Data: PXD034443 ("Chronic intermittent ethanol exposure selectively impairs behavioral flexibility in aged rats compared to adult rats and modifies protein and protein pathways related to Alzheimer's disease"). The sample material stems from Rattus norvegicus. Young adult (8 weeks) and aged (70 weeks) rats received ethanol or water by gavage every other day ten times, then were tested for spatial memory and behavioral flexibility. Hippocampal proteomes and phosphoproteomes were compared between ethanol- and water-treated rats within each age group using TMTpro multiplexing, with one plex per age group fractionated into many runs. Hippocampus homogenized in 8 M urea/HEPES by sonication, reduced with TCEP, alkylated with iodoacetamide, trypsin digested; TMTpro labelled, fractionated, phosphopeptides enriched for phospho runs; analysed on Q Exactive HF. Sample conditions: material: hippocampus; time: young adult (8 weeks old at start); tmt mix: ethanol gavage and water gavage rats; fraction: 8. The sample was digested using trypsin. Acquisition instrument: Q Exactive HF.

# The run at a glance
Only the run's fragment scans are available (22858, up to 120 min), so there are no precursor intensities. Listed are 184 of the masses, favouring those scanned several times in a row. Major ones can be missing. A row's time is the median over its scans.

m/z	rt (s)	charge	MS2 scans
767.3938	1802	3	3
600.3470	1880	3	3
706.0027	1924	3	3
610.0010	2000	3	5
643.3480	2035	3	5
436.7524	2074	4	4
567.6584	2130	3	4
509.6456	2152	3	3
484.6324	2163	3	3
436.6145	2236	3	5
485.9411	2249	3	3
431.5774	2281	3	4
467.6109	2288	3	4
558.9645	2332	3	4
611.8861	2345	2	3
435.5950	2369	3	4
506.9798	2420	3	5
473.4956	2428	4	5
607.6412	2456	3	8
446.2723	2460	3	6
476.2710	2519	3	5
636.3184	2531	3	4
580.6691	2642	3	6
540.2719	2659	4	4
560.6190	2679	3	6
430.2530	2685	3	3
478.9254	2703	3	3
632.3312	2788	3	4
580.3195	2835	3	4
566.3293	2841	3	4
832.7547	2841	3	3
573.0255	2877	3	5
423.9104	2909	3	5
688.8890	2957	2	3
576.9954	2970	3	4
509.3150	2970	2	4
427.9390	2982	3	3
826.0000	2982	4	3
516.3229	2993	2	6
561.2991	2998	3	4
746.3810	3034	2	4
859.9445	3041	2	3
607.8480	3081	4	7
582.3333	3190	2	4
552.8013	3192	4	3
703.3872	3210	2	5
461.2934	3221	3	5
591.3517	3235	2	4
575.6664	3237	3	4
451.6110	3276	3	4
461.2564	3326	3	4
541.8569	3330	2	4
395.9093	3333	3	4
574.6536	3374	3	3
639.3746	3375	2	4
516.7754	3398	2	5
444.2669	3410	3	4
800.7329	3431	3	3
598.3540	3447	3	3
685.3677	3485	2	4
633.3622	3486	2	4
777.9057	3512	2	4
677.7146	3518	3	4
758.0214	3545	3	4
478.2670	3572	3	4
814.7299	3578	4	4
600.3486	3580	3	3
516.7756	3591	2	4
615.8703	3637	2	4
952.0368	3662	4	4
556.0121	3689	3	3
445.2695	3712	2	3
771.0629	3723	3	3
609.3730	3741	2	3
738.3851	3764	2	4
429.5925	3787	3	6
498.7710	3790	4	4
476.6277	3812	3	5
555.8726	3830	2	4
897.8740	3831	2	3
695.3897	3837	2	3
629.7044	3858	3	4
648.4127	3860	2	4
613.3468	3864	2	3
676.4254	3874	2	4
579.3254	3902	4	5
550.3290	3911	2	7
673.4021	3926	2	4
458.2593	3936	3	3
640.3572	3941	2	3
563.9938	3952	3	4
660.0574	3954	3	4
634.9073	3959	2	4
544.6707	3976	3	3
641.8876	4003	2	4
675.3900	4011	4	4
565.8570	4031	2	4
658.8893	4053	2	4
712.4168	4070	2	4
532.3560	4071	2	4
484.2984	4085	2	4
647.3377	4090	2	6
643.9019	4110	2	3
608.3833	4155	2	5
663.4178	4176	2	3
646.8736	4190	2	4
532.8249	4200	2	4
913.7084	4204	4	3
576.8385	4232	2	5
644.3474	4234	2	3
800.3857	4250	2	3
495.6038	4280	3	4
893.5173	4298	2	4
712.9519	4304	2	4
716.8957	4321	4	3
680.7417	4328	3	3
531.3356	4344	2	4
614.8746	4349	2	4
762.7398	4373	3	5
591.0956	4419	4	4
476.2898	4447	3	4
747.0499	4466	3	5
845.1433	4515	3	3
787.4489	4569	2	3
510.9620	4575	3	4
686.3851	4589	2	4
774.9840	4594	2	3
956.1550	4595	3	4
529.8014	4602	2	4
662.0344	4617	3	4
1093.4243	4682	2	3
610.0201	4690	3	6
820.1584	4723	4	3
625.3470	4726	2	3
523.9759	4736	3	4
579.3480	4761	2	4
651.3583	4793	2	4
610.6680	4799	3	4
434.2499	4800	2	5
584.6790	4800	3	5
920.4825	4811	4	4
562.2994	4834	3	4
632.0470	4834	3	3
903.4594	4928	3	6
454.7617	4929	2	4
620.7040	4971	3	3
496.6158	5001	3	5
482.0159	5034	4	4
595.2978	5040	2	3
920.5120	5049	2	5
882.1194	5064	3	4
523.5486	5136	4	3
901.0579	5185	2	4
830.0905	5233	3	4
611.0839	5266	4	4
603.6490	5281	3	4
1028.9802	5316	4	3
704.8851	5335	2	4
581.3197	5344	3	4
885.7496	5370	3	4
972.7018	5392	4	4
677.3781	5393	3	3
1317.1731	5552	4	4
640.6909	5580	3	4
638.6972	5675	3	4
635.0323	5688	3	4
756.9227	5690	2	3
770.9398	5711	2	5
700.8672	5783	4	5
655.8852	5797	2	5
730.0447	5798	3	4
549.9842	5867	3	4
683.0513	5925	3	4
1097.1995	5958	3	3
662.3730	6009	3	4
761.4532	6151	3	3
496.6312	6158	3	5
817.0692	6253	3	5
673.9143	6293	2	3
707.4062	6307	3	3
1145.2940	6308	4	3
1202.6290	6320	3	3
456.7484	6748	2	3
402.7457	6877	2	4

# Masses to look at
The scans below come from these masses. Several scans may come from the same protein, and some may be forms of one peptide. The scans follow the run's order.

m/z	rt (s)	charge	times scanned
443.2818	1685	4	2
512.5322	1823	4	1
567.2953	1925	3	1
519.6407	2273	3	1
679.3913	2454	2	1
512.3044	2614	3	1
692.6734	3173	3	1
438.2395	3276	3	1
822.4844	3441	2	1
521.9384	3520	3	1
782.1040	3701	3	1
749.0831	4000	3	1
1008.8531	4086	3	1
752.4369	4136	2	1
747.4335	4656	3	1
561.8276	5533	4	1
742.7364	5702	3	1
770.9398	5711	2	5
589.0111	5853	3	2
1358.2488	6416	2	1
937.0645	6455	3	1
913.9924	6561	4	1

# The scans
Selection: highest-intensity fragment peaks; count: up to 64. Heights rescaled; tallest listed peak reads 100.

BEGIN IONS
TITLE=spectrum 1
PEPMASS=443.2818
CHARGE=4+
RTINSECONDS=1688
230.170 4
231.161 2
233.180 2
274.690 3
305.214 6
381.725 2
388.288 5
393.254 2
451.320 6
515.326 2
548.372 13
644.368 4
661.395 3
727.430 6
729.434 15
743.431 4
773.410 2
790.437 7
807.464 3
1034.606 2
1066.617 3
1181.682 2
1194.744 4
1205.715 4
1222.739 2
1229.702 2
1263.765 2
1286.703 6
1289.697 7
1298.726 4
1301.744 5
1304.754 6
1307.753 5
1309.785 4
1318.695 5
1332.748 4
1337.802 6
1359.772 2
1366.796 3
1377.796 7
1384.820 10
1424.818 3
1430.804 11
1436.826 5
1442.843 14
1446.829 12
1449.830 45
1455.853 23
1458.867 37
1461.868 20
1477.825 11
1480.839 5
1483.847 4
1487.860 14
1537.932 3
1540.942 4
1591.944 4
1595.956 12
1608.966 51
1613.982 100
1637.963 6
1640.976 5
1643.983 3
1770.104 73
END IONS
Fragment assignments: 451.320 [y1], 548.372 [y2], 274.690 [y2 2+], 1309.785 [y6], 231.161 [b1 2+], 661.395 [b3], 790.437 [b4], 1222.739 [b5], 515.326 [b2-NH3], 644.368 [b3-NH3], 773.410 [b4-NH3], 1205.715 [b5-NH3], 1194.744 [a5], 1770.104 [parent], 305.214 [intact tag]
Best hit: [TMTpro]-RAEEK[TMTpro]PK[TMTpro]
Probability correct: 90%

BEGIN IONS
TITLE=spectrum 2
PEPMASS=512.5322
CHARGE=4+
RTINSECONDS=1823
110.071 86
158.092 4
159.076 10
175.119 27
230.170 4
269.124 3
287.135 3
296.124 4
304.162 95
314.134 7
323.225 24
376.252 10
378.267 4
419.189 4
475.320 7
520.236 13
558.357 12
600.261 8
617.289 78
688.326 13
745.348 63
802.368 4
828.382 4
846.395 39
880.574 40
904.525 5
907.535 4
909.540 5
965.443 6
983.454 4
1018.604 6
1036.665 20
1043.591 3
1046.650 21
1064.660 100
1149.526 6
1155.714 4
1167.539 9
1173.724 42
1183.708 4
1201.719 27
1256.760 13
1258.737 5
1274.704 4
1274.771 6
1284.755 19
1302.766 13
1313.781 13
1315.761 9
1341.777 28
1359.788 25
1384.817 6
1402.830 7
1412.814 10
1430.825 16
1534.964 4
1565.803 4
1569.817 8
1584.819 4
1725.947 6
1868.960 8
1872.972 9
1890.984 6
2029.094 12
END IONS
Fragment assignments: nothing assigned
Best hit: no confident match

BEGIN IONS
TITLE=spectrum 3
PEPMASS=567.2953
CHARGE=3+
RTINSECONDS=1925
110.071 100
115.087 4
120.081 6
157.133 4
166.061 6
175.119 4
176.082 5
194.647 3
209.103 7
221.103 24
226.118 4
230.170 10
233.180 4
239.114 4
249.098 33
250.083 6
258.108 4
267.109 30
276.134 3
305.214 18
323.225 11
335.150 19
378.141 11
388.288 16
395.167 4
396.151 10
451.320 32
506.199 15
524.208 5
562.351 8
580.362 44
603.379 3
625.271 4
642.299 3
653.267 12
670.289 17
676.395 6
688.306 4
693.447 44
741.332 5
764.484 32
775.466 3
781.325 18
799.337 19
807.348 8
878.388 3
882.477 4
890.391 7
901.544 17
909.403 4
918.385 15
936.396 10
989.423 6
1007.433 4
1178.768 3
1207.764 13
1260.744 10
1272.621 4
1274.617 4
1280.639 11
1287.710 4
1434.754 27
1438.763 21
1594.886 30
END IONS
Fragment assignments: 451.320 [y1], 580.362 [y2], 693.447 [y3], 764.484 [y4], 901.544 [y5], 267.109 [b2], 396.151 [b3], 524.208 [b4], 799.337 [b6], 936.396 [b7], 1007.433 [b8], 562.351 [y2-H2O], 1287.710 [y8-NH3], 249.098 [b2-H2O], 378.141 [b3-H2O], 506.199 [b4-H2O], 653.267 [b5-H2O], 781.325 [b6-H2O], 918.385 [b7-H2O], 989.423 [b8-H2O], 239.114 [a2], 209.103 [HA internal], 258.108 [EQ internal], 276.134 [QF internal], 395.167 [HEQ internal], 110.071 [immonium H], 120.081 [immonium F], 305.214 [intact tag]
Best hit: EHEQFQHAIEK[TMTpro]
Probability correct: 99%

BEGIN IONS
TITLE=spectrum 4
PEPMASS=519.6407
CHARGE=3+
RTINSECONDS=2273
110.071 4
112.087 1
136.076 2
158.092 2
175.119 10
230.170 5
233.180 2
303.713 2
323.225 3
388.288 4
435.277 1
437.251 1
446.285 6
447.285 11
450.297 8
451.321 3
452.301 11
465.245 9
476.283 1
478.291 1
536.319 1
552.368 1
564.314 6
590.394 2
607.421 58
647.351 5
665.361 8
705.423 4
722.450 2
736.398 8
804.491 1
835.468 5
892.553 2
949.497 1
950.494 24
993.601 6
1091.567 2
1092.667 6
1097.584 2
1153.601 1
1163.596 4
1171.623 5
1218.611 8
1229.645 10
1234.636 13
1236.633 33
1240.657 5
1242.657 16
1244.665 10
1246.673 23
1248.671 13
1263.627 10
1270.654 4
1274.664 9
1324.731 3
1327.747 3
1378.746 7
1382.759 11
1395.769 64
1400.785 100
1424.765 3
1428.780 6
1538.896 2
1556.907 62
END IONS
Fragment assignments: 175.119 [y1], 607.421 [y2], 722.450 [y3], 892.553 [y5], 993.601 [y6], 1092.667 [y7], 465.245 [b1], 564.314 [b2], 665.361 [b3], 736.398 [b4], 835.468 [b5], 950.494 [b6], 158.092 [y1-NH3], 590.394 [y2-NH3], 705.423 [y3-NH3], 804.491 [y4-NH3], 647.351 [b3-H2O], 437.251 [a1], 536.319 [a2], 1556.907 [parent], 112.087 [immonium R-NH3]
Best hit: [TMTpro]-C[Carbamidomethyl]VTAVDK[TMTpro]R
Probability correct: 99%

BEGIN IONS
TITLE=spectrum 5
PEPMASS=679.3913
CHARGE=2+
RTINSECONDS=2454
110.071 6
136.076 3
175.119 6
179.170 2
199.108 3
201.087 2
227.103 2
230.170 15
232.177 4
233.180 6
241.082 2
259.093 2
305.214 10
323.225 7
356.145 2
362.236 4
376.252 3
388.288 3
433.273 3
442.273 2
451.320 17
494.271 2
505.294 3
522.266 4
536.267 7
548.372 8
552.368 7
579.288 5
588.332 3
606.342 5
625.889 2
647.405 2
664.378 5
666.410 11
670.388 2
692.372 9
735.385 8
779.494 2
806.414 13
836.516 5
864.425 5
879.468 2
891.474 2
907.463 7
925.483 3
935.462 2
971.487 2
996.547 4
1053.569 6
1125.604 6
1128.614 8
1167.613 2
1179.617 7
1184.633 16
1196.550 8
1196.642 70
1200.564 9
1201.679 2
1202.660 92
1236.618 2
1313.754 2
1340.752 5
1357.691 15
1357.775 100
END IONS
Fragment assignments: 451.320 [y1], 552.368 [y2], 666.410 [y3], 779.494 [y4], 836.516 [y5], 996.547 [y6], 362.236 [b1], 522.266 [b2], 579.288 [b3], 692.372 [b4], 806.414 [b5], 907.463 [b6], 494.271 [a2], 664.378 [a4], 879.468 [a6], 670.388 [parent-H2O 2+], 1357.775 [parent], 305.214 [intact tag]
Best hit: [TMTpro]-GC[Carbamidomethyl]GLNTK[TMTpro]
Probability correct: 99%

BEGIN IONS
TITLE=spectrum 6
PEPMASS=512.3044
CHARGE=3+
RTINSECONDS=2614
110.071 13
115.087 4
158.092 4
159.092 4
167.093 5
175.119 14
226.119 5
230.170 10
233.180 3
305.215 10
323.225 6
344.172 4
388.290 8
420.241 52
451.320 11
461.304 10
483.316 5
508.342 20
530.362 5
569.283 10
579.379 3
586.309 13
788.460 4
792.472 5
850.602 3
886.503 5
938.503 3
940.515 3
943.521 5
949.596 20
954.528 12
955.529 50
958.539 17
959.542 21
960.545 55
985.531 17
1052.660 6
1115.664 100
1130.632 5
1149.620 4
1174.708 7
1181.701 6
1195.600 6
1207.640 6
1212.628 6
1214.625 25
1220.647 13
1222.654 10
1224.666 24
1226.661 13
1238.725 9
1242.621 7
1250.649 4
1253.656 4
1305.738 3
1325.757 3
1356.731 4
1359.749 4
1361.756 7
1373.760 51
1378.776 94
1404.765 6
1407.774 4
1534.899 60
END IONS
Fragment assignments: 175.119 [y1], 586.309 [y4], 1115.664 [y6], 420.241 [b1], 949.596 [b3], 1174.708 [b5], 158.092 [y1-NH3], 344.172 [y2-NH3], 569.283 [y4-NH3], 1534.899 [parent], 159.092 [immonium W], 305.215 [intact tag]
Best hit: [TMTpro]-DPK[TMTpro]PQWR
Probability correct: 90%

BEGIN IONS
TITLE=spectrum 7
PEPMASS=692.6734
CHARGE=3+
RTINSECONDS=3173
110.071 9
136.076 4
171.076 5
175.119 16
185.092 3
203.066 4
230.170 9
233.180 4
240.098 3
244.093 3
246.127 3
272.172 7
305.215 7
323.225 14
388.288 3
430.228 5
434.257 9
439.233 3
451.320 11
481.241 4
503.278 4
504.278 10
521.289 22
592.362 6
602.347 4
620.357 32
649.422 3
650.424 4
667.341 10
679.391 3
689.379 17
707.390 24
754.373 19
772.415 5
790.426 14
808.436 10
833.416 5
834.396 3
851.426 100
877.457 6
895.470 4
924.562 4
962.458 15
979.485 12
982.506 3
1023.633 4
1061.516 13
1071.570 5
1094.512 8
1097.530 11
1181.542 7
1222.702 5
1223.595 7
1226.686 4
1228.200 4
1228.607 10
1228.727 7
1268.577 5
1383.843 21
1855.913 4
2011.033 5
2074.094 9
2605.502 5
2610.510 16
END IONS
Fragment assignments: 175.119 [y1], 504.278 [y4], 667.341 [y5], 754.373 [y6], 851.426 [y7], 979.485 [y8], 1094.512 [y9], 1181.542 [y10], 1268.577 [y11], 434.257 [b1], 521.289 [b2], 620.357 [b3], 707.390 [b4], 808.436 [b5], 895.470 [b6], 982.506 [b7], 1097.530 [b8], 833.416 [y7-H2O], 834.396 [y7-NH3], 962.458 [y8-NH3], 481.241 [y8-H2O 2+], 503.278 [b2-H2O], 602.347 [b3-H2O], 689.379 [b4-H2O], 790.426 [b5-H2O], 877.457 [b6-H2O], 592.362 [a3], 679.391 [a4], 185.092 [PS internal], 203.066 [SD internal], 244.093 [DQ internal], 136.076 [immonium Y], 305.215 [intact tag]
Best hit: [TMTpro]-ESVSTSSDQPSYSLER
Probability correct: 99%

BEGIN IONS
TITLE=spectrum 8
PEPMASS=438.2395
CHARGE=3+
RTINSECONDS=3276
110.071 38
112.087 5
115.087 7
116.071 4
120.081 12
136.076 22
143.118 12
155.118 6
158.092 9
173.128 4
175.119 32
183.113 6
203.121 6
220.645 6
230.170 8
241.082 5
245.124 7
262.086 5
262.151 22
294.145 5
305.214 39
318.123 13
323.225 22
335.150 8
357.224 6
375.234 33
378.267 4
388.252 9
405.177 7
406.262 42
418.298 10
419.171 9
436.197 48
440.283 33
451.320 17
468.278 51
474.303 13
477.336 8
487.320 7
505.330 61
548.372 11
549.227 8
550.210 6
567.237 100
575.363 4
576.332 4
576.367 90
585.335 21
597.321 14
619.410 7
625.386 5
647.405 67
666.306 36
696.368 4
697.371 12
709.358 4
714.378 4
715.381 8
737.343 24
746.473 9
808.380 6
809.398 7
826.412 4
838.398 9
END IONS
Fragment assignments: 175.119 [y1], 335.150 [y2], 436.197 [y3], 567.237 [y4], 666.306 [y5], 737.343 [y6], 808.380 [y7], 406.262 [b1], 505.330 [b2], 576.367 [b3], 647.405 [b4], 746.473 [b5], 158.092 [y1-NH3], 318.123 [y2-NH3], 419.171 [y3-NH3], 549.227 [y4-H2O], 550.210 [y4-NH3], 487.320 [b2-H2O], 378.267 [a1], 477.336 [a2], 548.372 [a3], 619.410 [a4], 262.086 [TC[Carbamidomethyl] internal], 112.087 [immonium R-NH3], 305.214 [intact tag]
Best hit: [TMTpro]-TVAAVMTC[Carbamidomethyl]R
Probability correct: 99%

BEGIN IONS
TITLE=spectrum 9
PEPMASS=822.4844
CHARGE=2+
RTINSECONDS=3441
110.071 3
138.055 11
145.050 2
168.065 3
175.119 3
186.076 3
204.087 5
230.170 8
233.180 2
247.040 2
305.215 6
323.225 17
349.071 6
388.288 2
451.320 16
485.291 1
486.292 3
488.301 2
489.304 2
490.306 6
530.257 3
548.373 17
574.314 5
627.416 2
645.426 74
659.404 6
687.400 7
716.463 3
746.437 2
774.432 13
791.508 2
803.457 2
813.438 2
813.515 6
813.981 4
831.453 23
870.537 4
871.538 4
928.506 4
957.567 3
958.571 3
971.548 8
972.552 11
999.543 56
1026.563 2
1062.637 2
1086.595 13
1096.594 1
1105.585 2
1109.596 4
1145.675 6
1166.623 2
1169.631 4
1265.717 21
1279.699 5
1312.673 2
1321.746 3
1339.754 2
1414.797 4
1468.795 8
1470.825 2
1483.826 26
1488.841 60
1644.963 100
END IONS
Fragment assignments: 451.320 [y1], 548.373 [y2], 645.426 [y3], 716.463 [y4], 813.515 [y5], 870.537 [y6], 957.567 [y7], 574.314 [b3], 687.400 [b4], 774.432 [b5], 831.453 [b6], 928.506 [b7], 999.543 [b8], 1096.594 [b9], 627.416 [y3-H2O], 813.438 [b6-H2O], 659.404 [a4], 746.437 [a5], 803.457 [a6], 971.548 [a8], 305.215 [intact tag], 871.538 [y6 13C], 958.571 [y7 13C]
Best hit: [TMTpro]-Q[Ammonia-loss]ASISGPAPPK[TMTpro]
Probability correct: 70%

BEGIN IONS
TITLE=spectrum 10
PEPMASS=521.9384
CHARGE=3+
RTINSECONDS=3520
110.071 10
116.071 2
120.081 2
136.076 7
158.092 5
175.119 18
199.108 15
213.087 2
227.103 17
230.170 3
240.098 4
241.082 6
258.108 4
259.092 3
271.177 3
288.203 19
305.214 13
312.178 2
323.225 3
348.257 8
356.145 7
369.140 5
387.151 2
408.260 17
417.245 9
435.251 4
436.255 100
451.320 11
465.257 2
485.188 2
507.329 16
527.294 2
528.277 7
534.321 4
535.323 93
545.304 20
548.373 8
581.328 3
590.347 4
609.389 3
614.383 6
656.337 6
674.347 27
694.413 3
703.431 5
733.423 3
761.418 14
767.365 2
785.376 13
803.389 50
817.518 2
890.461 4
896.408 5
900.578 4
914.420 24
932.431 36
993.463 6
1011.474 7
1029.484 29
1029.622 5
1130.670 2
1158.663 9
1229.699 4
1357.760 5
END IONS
Fragment assignments: 175.119 [y1], 288.203 [y2], 417.245 [y3], 545.304 [y4], 674.347 [y5], 803.389 [y6], 932.431 [y7], 1029.484 [y8], 436.255 [b1], 535.323 [b2], 761.418 [b4], 890.461 [b5], 158.092 [y1-NH3], 271.177 [y2-NH3], 527.294 [y4-H2O], 528.277 [y4-NH3], 656.337 [y5-H2O], 785.376 [y6-H2O], 914.420 [y7-H2O], 1011.474 [y8-H2O], 408.260 [a1], 507.329 [a2], 733.423 [a4], 199.108 [PE-CO internal], 227.103 [PE internal], 240.098 [EQ-H2O internal], 241.082 [EE-H2O internal], 258.108 [EQ internal], 259.092 [EE internal], 356.145 [PEE internal], 369.140 [EEQ-H2O internal], 387.151 [EEQ internal], 485.188 [PEEE internal], 305.214 [intact tag]
Best hit: [TMTpro]-MVPEEEQELR
Probability correct: 99%

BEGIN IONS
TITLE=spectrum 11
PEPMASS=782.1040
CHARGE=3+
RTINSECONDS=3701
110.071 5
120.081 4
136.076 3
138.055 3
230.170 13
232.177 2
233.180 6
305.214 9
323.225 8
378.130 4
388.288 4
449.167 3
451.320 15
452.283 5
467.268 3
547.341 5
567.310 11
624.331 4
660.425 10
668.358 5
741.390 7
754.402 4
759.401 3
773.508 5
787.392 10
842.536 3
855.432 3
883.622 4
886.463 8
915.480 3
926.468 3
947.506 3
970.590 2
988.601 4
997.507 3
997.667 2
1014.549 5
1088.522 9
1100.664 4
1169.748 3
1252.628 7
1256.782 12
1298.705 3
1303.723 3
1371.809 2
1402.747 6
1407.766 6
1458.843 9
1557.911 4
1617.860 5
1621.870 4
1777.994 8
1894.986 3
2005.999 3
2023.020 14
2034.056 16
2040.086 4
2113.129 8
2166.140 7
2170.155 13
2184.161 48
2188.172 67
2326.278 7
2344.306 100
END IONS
Fragment assignments: 451.320 [y1], 883.622 [y2], 997.667 [y3], 1169.748 [y5], 1256.782 [y6], 1371.809 [y7], 1458.843 [y8], 1557.911 [y9], 1777.994 [y11], 452.283 [b1], 567.310 [b2], 624.331 [b3], 787.392 [b4], 886.463 [b5], 1088.522 [b7], 759.401 [a4], 2344.306 [parent], 120.081 [immonium F], 136.076 [immonium Y], 305.214 [intact tag]
Best hit: [TMTpro]-FDGYVSDSATNK[TMTpro]K[TMTpro]
Probability correct: 99%

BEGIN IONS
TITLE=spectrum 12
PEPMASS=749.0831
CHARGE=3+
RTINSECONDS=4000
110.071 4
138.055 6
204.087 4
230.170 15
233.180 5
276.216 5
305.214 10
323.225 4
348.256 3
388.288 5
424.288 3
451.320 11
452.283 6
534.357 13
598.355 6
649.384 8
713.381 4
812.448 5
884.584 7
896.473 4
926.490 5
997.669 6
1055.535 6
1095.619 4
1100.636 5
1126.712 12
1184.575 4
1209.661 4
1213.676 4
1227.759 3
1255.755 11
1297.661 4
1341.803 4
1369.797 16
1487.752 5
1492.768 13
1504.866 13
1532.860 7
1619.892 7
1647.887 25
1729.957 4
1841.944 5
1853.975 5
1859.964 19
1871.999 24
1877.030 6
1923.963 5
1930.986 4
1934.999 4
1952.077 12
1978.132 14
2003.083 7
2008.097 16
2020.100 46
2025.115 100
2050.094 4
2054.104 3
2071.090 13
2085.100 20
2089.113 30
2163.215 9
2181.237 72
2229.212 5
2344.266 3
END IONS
Fragment assignments: 451.320 [y1], 598.355 [y2], 713.381 [y3], 452.283 [b1], 884.584 [b2], 997.669 [b3], 1126.712 [b4], 1255.755 [b5], 1369.797 [b6], 1532.860 [b7], 1647.887 [b8], 534.357 [y2-CH4SO], 649.384 [y3-CH4SO], 812.448 [y4-CH4SO], 926.490 [y5-CH4SO], 1055.535 [y6-CH4SO], 1184.575 [y7-CH4SO], 1297.661 [y8-CH4SO], 1729.957 [y9-CH4SO], 424.288 [a1], 1227.759 [a5], 1341.803 [a6], 1504.866 [a7], 1619.892 [a8], 305.214 [intact tag]
Best hit: [TMTpro]-FK[TMTpro]LEENYDM[Oxidation]K[TMTpro]
Probability correct: 99%

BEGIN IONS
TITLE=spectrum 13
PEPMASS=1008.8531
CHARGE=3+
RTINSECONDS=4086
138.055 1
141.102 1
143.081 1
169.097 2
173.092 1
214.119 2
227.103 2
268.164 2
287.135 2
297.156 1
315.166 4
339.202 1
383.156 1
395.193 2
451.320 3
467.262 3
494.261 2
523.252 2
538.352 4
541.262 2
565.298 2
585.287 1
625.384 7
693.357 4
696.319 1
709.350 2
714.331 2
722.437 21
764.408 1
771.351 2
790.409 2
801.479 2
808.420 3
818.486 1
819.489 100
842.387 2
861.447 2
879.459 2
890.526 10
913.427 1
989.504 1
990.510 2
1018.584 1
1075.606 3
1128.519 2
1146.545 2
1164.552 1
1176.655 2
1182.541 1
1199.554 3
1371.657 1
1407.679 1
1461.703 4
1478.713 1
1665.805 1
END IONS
Fragment assignments: 451.320 [y1], 538.352 [y2], 625.384 [y3], 722.437 [y4], 819.489 [y5], 890.526 [y6], 1018.584 [y7], 1075.606 [y8], 1176.655 [y9], 143.081 [b2], 214.119 [b3], 315.166 [b4], 541.262 [b6], 709.350 [b8], 808.420 [b9], 879.459 [b10], 1407.679 [b15], 1478.713 [b16], 801.479 [y5-H2O], 297.156 [b4-H2O], 523.252 [b6-H2O], 790.409 [b9-H2O], 861.447 [b10-H2O], 989.504 [b11-H2O], 141.102 [PA-CO internal], 169.097 [PA internal], 173.092 [AT internal], 227.103 [PE internal], 268.164 [PAV internal], 287.135 [TGQ internal], 339.202 [PAVA internal], 395.193 [PEPA internal], 467.262 [PAVAQ internal], 494.261 [PEPAV internal], 565.298 [PEPAVA internal], 585.287 [PDSTAL internal]
Best hit: AAATPEPAVAQPDSTALEGATGQAPPSSK[TMTpro]
Probability correct: 99%

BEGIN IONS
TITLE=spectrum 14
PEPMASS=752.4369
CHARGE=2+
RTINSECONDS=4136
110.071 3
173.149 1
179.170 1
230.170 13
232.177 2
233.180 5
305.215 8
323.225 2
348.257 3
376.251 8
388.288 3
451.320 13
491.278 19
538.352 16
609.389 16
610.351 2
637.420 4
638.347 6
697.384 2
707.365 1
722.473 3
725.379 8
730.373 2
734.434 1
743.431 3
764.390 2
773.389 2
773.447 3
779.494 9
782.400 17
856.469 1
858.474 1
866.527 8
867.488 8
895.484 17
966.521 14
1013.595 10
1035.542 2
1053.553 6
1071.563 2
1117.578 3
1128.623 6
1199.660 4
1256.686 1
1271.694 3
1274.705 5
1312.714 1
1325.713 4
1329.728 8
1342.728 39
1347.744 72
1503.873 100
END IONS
Fragment assignments: 451.320 [y1], 538.352 [y2], 609.389 [y3], 722.473 [y4], 779.494 [y5], 866.527 [y6], 1013.595 [y7], 1128.623 [y8], 376.251 [b1], 491.278 [b2], 638.347 [b3], 725.379 [b4], 782.400 [b5], 895.484 [b6], 966.521 [b7], 1053.553 [b8], 707.365 [b4-H2O], 764.390 [b5-H2O], 1035.542 [b8-H2O], 348.257 [a1], 610.351 [a3], 697.384 [a4], 867.488 [a6], 743.431 [parent-H2O 2+], 1503.873 [parent], 305.215 [intact tag]
Best hit: [TMTpro]-ADFSGIASK[TMTpro]
Probability correct: 99%

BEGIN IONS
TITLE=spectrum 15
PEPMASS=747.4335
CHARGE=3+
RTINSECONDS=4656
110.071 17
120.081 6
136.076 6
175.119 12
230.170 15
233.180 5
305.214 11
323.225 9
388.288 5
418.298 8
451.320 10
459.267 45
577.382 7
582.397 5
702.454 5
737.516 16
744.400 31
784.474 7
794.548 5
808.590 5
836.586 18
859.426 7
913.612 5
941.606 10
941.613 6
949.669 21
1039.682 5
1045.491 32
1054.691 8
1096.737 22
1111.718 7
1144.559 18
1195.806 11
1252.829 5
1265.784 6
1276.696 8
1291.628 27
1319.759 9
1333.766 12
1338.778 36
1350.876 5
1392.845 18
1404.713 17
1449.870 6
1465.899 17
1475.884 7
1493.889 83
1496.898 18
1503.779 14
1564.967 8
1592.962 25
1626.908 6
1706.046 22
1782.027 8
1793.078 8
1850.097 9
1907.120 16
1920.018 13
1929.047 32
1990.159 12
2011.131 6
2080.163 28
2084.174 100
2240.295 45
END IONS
Fragment assignments: 175.119 [y1], 459.267 [y5], 744.400 [y8], 859.426 [y9], 1045.491 [y11], 1144.559 [y12], 1291.628 [y13], 1404.713 [y14], 1503.779 [y15], 737.516 [b1], 836.586 [b2], 949.669 [b3], 1096.737 [b4], 1195.806 [b5], 1252.829 [b6], 1496.898 [b8], 784.474 [b9 2+], 1782.027 [b11], 808.590 [a2], 2240.295 [parent], 120.081 [immonium F], 305.214 [intact tag]
Best hit: [TMTpro]-K[TMTpro]VIFVGEDAVDAGGVR
Probability correct: 99%

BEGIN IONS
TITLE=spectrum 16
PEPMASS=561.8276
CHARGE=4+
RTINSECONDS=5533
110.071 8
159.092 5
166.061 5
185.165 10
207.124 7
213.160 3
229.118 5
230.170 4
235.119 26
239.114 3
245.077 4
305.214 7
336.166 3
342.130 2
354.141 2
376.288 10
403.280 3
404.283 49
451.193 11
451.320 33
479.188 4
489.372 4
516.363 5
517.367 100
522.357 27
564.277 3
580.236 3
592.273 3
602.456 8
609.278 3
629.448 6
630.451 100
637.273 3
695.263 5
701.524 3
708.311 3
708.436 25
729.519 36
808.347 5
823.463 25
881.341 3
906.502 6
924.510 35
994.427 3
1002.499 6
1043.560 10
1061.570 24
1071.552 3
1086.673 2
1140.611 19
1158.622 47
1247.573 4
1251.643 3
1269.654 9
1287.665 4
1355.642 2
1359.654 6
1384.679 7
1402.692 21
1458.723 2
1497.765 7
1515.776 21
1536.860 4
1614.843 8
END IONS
Fragment assignments: 451.320 [y1], 522.357 [y2], 708.436 [y3], 823.463 [y4], 924.510 [y5], 1061.570 [y6], 1158.622 [y7], 1287.665 [y8], 1402.692 [y9], 1515.776 [y10], 1614.843 [y11], 404.283 [b1], 517.367 [b2], 630.451 [b3], 729.519 [b4], 1086.673 [b7], 1536.860 [b11], 906.502 [y5-H2O], 1043.560 [y6-H2O], 1140.611 [y7-H2O], 1269.654 [y8-H2O], 1384.679 [y9-H2O], 1497.765 [y10-H2O], 376.288 [a1], 489.372 [a2], 602.456 [a3], 701.524 [a4], 185.165 [LV-CO internal], 207.124 [PH-CO internal], 213.160 [LV internal], 229.118 [ID internal], 235.119 [PH internal], 239.114 [HT internal], 245.077 [DE internal], 336.166 [PHT internal], 342.130 [DEP internal], 354.141 [HTD internal], 451.193 [PHTD internal], 479.188 [DEPH internal], 637.273 [PHTDW internal], 708.311 [PHTDWA internal], 110.071 [immonium H], 159.092 [immonium W], 305.214 [intact tag]
Best hit: [TMTpro]-VLLVIDEPHTDWAK[TMTpro]
Probability correct: 99%

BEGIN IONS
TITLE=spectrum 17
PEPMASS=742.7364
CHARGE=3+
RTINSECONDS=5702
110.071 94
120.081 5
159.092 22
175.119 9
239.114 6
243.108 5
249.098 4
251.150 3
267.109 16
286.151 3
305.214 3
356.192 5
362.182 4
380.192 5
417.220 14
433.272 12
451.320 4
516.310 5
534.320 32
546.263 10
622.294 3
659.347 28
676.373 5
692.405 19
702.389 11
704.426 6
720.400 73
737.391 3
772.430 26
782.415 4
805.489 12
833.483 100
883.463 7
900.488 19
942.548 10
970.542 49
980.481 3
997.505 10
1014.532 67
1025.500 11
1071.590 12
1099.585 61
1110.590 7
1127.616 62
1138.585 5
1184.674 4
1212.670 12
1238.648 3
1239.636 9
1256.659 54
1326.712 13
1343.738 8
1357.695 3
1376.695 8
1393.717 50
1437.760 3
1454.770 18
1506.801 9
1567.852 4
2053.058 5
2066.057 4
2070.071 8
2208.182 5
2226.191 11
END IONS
Fragment assignments: 175.119 [y1], 417.220 [y3], 546.263 [y4], 659.347 [y5], 772.430 [y6], 900.488 [y7], 1014.532 [y8], 1127.616 [y9], 1256.659 [y10], 1393.717 [y11], 1506.801 [y12], 433.272 [b1], 534.320 [b2], 720.400 [b3], 833.483 [b4], 970.542 [b5], 1099.585 [b6], 1212.670 [b7], 1326.712 [b8], 1454.770 [b9], 1567.852 [b10], 286.151 [y2-NH3], 883.463 [y7-NH3], 997.505 [y8-NH3], 1110.590 [y9-NH3], 1238.648 [y10-H2O], 1239.636 [y10-NH3], 1376.695 [y11-NH3], 516.310 [b2-H2O], 702.389 [b3-H2O], 692.405 [a3], 805.489 [a4], 942.548 [a5], 1071.590 [a6], 1184.674 [a7], 2226.191 [parent], 239.114 [HE-CO internal], 243.108 [NQ internal], 249.098 [HE-H2O internal], 251.150 [IH internal], 267.109 [HE internal], 356.192 [INQ internal], 362.182 [IHE-H2O internal], 380.192 [IHE internal], 110.071 [immonium H], 159.092 [immonium W], 305.214 [intact tag]
Best hit: [TMTpro]-QTWIHEINQILENQR
Probability correct: 99%

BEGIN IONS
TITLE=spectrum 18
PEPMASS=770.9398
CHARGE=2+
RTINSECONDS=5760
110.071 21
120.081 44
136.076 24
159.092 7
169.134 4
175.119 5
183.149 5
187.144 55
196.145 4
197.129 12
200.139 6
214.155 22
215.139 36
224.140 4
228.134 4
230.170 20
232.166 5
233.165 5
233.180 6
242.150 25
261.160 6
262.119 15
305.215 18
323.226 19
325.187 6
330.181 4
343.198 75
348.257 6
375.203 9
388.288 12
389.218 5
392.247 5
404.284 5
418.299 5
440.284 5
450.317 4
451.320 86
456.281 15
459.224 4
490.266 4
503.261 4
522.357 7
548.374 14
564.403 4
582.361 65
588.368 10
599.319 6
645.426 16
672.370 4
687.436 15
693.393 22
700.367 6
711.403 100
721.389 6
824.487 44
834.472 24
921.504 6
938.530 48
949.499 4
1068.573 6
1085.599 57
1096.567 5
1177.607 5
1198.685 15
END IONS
Fragment assignments: nothing assigned
Best hit: not identified

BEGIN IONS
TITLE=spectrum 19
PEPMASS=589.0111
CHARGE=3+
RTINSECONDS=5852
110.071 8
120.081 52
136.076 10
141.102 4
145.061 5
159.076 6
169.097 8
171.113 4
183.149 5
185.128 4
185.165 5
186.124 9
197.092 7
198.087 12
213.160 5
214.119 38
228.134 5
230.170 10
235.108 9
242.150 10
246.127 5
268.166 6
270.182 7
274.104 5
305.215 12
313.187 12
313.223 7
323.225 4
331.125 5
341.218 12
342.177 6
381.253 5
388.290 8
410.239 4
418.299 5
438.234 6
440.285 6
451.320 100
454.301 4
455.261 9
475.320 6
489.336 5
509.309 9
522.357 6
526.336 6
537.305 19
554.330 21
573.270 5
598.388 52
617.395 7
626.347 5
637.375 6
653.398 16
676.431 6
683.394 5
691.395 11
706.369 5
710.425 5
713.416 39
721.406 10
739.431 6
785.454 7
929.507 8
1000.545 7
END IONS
Fragment assignments: 451.320 [y1], 598.388 [y2], 713.416 [y3], 214.119 [b2], 313.187 [b3], 554.330 [b6], 653.398 [b7], 197.092 [b2-NH3], 537.305 [b6-NH3], 186.124 [a2], 526.336 [a6], 145.061 [GS internal], 159.076 [SA internal], 171.113 [VA internal], 185.128 [LA internal], 185.165 [LV-CO internal], 213.160 [LV internal], 228.134 [VAG internal], 242.150 [AGL internal], 270.182 [GLV internal], 274.104 [SAD internal], 331.125 [GSAD internal], 341.218 [VAGL internal], 342.177 [NVAG internal], 120.081 [immonium F], 305.215 [intact tag]
Best hit: VNVAGLVLAGSADFK[TMTpro]
Probability correct: 99%

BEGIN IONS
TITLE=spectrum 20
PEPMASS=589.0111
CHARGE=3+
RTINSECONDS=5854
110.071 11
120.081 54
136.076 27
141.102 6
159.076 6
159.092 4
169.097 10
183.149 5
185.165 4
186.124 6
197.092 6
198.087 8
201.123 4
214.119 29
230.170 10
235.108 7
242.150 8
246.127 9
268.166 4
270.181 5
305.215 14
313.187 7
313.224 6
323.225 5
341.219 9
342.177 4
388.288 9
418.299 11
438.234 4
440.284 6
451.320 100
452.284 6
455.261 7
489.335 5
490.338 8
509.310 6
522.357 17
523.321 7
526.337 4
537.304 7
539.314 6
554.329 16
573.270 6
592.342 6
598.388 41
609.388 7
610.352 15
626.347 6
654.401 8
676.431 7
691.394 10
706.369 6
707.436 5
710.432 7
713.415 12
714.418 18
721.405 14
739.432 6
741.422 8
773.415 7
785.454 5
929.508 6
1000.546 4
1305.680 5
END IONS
The same precursor as scan 19 and at about the same time. Recurring here: scan 19's b2, b3, b6, y1, y2 and y3.
Fragment assignments: 451.320 [y1], 598.388 [y2], 713.415 [y3], 214.119 [b2], 313.187 [b3], 554.329 [b6], 197.092 [b2-NH3], 537.304 [b6-NH3], 186.124 [a2], 526.337 [a6], 159.076 [SA internal], 242.150 [AGL internal], 270.181 [GLV internal], 341.219 [VAGL internal], 342.177 [NVAG internal], 120.081 [immonium F], 305.215 [intact tag]
Best hit: VNVAGLVLAGSADFK[TMTpro]
Probability correct: 99%

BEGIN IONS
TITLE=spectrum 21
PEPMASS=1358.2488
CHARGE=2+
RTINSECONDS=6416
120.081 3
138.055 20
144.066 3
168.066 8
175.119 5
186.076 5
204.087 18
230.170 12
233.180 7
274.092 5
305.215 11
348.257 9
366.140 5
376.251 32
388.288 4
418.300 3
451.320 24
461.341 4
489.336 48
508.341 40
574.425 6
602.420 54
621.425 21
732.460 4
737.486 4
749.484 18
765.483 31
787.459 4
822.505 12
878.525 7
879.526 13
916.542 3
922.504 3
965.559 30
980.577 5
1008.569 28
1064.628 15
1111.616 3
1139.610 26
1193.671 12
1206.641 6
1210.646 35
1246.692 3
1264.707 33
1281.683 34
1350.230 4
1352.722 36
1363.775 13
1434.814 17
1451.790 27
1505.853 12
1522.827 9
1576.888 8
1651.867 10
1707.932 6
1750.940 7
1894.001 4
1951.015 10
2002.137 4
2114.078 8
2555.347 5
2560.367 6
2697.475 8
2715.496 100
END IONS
Fragment assignments: 451.320 [y1], 508.341 [y2], 621.425 [y3], 749.484 [y4], 878.525 [y5], 965.559 [y6], 1064.628 [y7], 1193.671 [y8], 1264.707 [y9], 1363.775 [y10], 1434.814 [y11], 1505.853 [y12], 1576.888 [y13], 1707.932 [y14], 1894.001 [y16], 1951.015 [y17], 2114.078 [y18], 376.251 [b1], 489.336 [b2], 602.420 [b3], 765.483 [b4], 822.505 [b5], 879.526 [b6], 1008.569 [b7], 1139.610 [b8], 1210.646 [b9], 1281.683 [b10], 1352.722 [b11], 1451.790 [b12], 1522.827 [b13], 1651.867 [b14], 1750.940 [b15], 732.460 [y4-NH3], 1246.692 [y9-H2O], 348.257 [a1], 461.341 [a2], 574.425 [a3], 737.486 [a4], 980.577 [a7], 1111.616 [a8], 2715.496 [parent], 305.215 [intact tag]
Best hit: [TMTpro]-ALIYGGEMAAAVAEVSEQLGK[TMTpro]
Probability correct: 99%

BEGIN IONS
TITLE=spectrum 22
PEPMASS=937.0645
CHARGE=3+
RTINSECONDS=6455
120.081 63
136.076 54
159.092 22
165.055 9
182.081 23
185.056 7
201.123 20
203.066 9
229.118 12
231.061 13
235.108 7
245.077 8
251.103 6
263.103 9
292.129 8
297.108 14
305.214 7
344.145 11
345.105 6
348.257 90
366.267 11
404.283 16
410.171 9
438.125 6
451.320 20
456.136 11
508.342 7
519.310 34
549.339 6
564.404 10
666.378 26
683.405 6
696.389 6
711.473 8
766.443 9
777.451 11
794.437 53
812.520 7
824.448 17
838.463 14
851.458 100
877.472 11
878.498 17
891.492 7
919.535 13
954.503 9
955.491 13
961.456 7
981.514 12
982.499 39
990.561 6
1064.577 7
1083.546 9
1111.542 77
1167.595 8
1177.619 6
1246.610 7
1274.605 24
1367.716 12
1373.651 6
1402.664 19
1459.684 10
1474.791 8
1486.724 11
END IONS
Fragment assignments: 182.081 [y1], 297.108 [y2], 404.283 [b1], 519.310 [b2], 666.378 [b3], 794.437 [b4], 851.458 [b5], 982.499 [b6], 1111.542 [b7], 1274.605 [b8], 1402.664 [b9], 1459.684 [b10], 766.443 [a4], 954.503 [a6], 1083.546 [a7], 1246.610 [a8], 201.123 [DL-CO internal], 203.066 [DD-CO internal], 229.118 [DL internal], 231.061 [DD internal], 235.108 [DF-CO internal], 245.077 [DE internal], 263.103 [DF internal], 292.129 [YQ internal], 344.145 [DLD internal], 345.105 [GGDD internal], 410.171 [FFD internal], 120.081 [immonium F], 136.076 [immonium Y], 305.214 [intact tag]
Best hit: [TMTpro]-VDFQGMEYQGGDDEFFDLDDY
Probability correct: 99%
Likely co-fragmented peptide: [TMTpro]-C[Carbamidomethyl]LIAEVWC[Carbamidomethyl]PVTDLDSIQFALR (3+, m/z 937.49): 891.492 [b5], 990.561 [b6], 1177.619 [y10], 1474.791 [y13]

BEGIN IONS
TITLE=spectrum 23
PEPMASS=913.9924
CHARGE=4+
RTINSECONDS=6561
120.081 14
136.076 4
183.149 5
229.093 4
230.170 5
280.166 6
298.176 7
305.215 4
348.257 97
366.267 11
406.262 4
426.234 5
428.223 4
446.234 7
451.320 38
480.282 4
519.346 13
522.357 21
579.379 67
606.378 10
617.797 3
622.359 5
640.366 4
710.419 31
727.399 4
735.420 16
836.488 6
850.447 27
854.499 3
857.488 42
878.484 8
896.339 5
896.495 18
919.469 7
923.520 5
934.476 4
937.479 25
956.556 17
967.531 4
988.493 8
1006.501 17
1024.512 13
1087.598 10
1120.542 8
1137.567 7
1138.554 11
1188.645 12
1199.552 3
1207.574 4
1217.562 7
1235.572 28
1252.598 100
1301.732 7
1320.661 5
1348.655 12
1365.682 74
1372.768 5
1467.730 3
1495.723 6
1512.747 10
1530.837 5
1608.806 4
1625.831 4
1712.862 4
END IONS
Fragment assignments: 451.320 [y1], 522.357 [y2], 579.379 [y3], 710.419 [y4], 857.488 [y5], 956.556 [y6], 1087.598 [y7], 1188.645 [y8], 1301.732 [y9], 1372.768 [y10], 1530.837 [y12], 406.262 [b1], 519.346 [b2], 606.378 [b3], 735.420 [b4], 850.447 [b5], 937.479 [b6], 1024.512 [b7], 1138.554 [b8], 1252.598 [b9], 1365.682 [b10], 1512.747 [b11], 1625.831 [b12], 1712.862 [b13], 919.469 [b6-H2O], 1006.501 [b7-H2O], 1120.542 [b8-H2O], 1235.572 [b9-NH3], 1348.655 [b10-NH3], 1495.723 [b11-NH3], 1608.806 [b12-NH3], 229.093 [NN internal], 280.166 [LSP-H2O internal], 298.176 [LSP internal], 120.081 [immonium F], 305.215 [intact tag]
Best hit: [TMTpro]-TLSEDSSNNIFLSPISISAALTMVFMGAK[TMTpro]
Probability correct: 99%

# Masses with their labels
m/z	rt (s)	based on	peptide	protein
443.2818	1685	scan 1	[TMTpro]-RAEEK[TMTpro]PK[TMTpro]	Pde1b
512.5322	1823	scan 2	unknown	-
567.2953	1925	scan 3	EHEQFQHAIEK[TMTpro]	Trio
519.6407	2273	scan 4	[TMTpro]-C[Carbamidomethyl]VTAVDK[TMTpro]R	Trio
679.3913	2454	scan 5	[TMTpro]-GC[Carbamidomethyl]GLNTK[TMTpro]	Nbas
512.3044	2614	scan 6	[TMTpro]-DPK[TMTpro]PQWR	Nbas
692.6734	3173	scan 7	[TMTpro]-ESVSTSSDQPSYSLER	Pard3
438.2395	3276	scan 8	[TMTpro]-TVAAVMTC[Carbamidomethyl]R	Emc1
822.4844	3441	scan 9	[TMTpro]-Q[Ammonia-loss]ASISGPAPPK[TMTpro] (uncertain)	Syn1, if the peptide is right
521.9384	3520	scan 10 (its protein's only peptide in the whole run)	[TMTpro]-MVPEEEQELR	Rlbp1 (rests on one peptide)
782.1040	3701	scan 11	[TMTpro]-FDGYVSDSATNK[TMTpro]K[TMTpro]	Slc27a1
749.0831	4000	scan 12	[TMTpro]-FK[TMTpro]LEENYDM[Oxidation]K[TMTpro]	Serpinb6a
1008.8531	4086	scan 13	AAATPEPAVAQPDSTALEGATGQAPPSSK[TMTpro]	Camkv
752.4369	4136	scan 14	[TMTpro]-ADFSGIASK[TMTpro]	Serpinb6a
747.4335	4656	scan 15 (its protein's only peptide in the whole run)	[TMTpro]-K[TMTpro]VIFVGEDAVDAGGVR	Herc4 (rests on one peptide)
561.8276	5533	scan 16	[TMTpro]-VLLVIDEPHTDWAK[TMTpro]	Syn1
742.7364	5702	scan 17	[TMTpro]-QTWIHEINQILENQR	Trio
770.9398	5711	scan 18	unknown	-
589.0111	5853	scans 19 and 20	VNVAGLVLAGSADFK[TMTpro]	Etf1
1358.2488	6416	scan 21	[TMTpro]-ALIYGGEMAAAVAEVSEQLGK[TMTpro]	Slc27a1
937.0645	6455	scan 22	[TMTpro]-VDFQGMEYQGGDDEFFDLDDY	Etf1
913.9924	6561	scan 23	[TMTpro]-TLSEDSSNNIFLSPISISAALTMVFMGAK[TMTpro]	Serpinb6a

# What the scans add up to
- Scans 3, 4 and 17: 3 peptides of Triple functional domain protein (Trio, F1M0Z1). These scans cover residues 949-959, 1220-1227 and 2261-2275 of its 3100 residues.
- Scans 5 and 6: 2 peptides of NBAS subunit of NRZ tethering complex (Nbas, F1M0U5). These scans cover residues 164-170 and 1056-1062 of its 2393 residues.
- Scans 11 and 21: 2 peptides of Long-chain fatty acid transport protein 1 (Slc27a1, P97849). These scans cover residues 178-198 and 463-475 of its 646 residues.
- Scans 12, 14 and 23: 3 peptides of Serpin B6 (Serpinb6a, A0ABK0LM84). These scans cover residues 82-110, 340-349 and 366-374 of its 443 residues.
- Scans 19, 20 and 22: 2 peptides of Eukaryotic peptide chain release factor subunit 1 (Etf1, Q5U2Q7). These scans cover residues 219-233 and 417-437 of its 437 residues.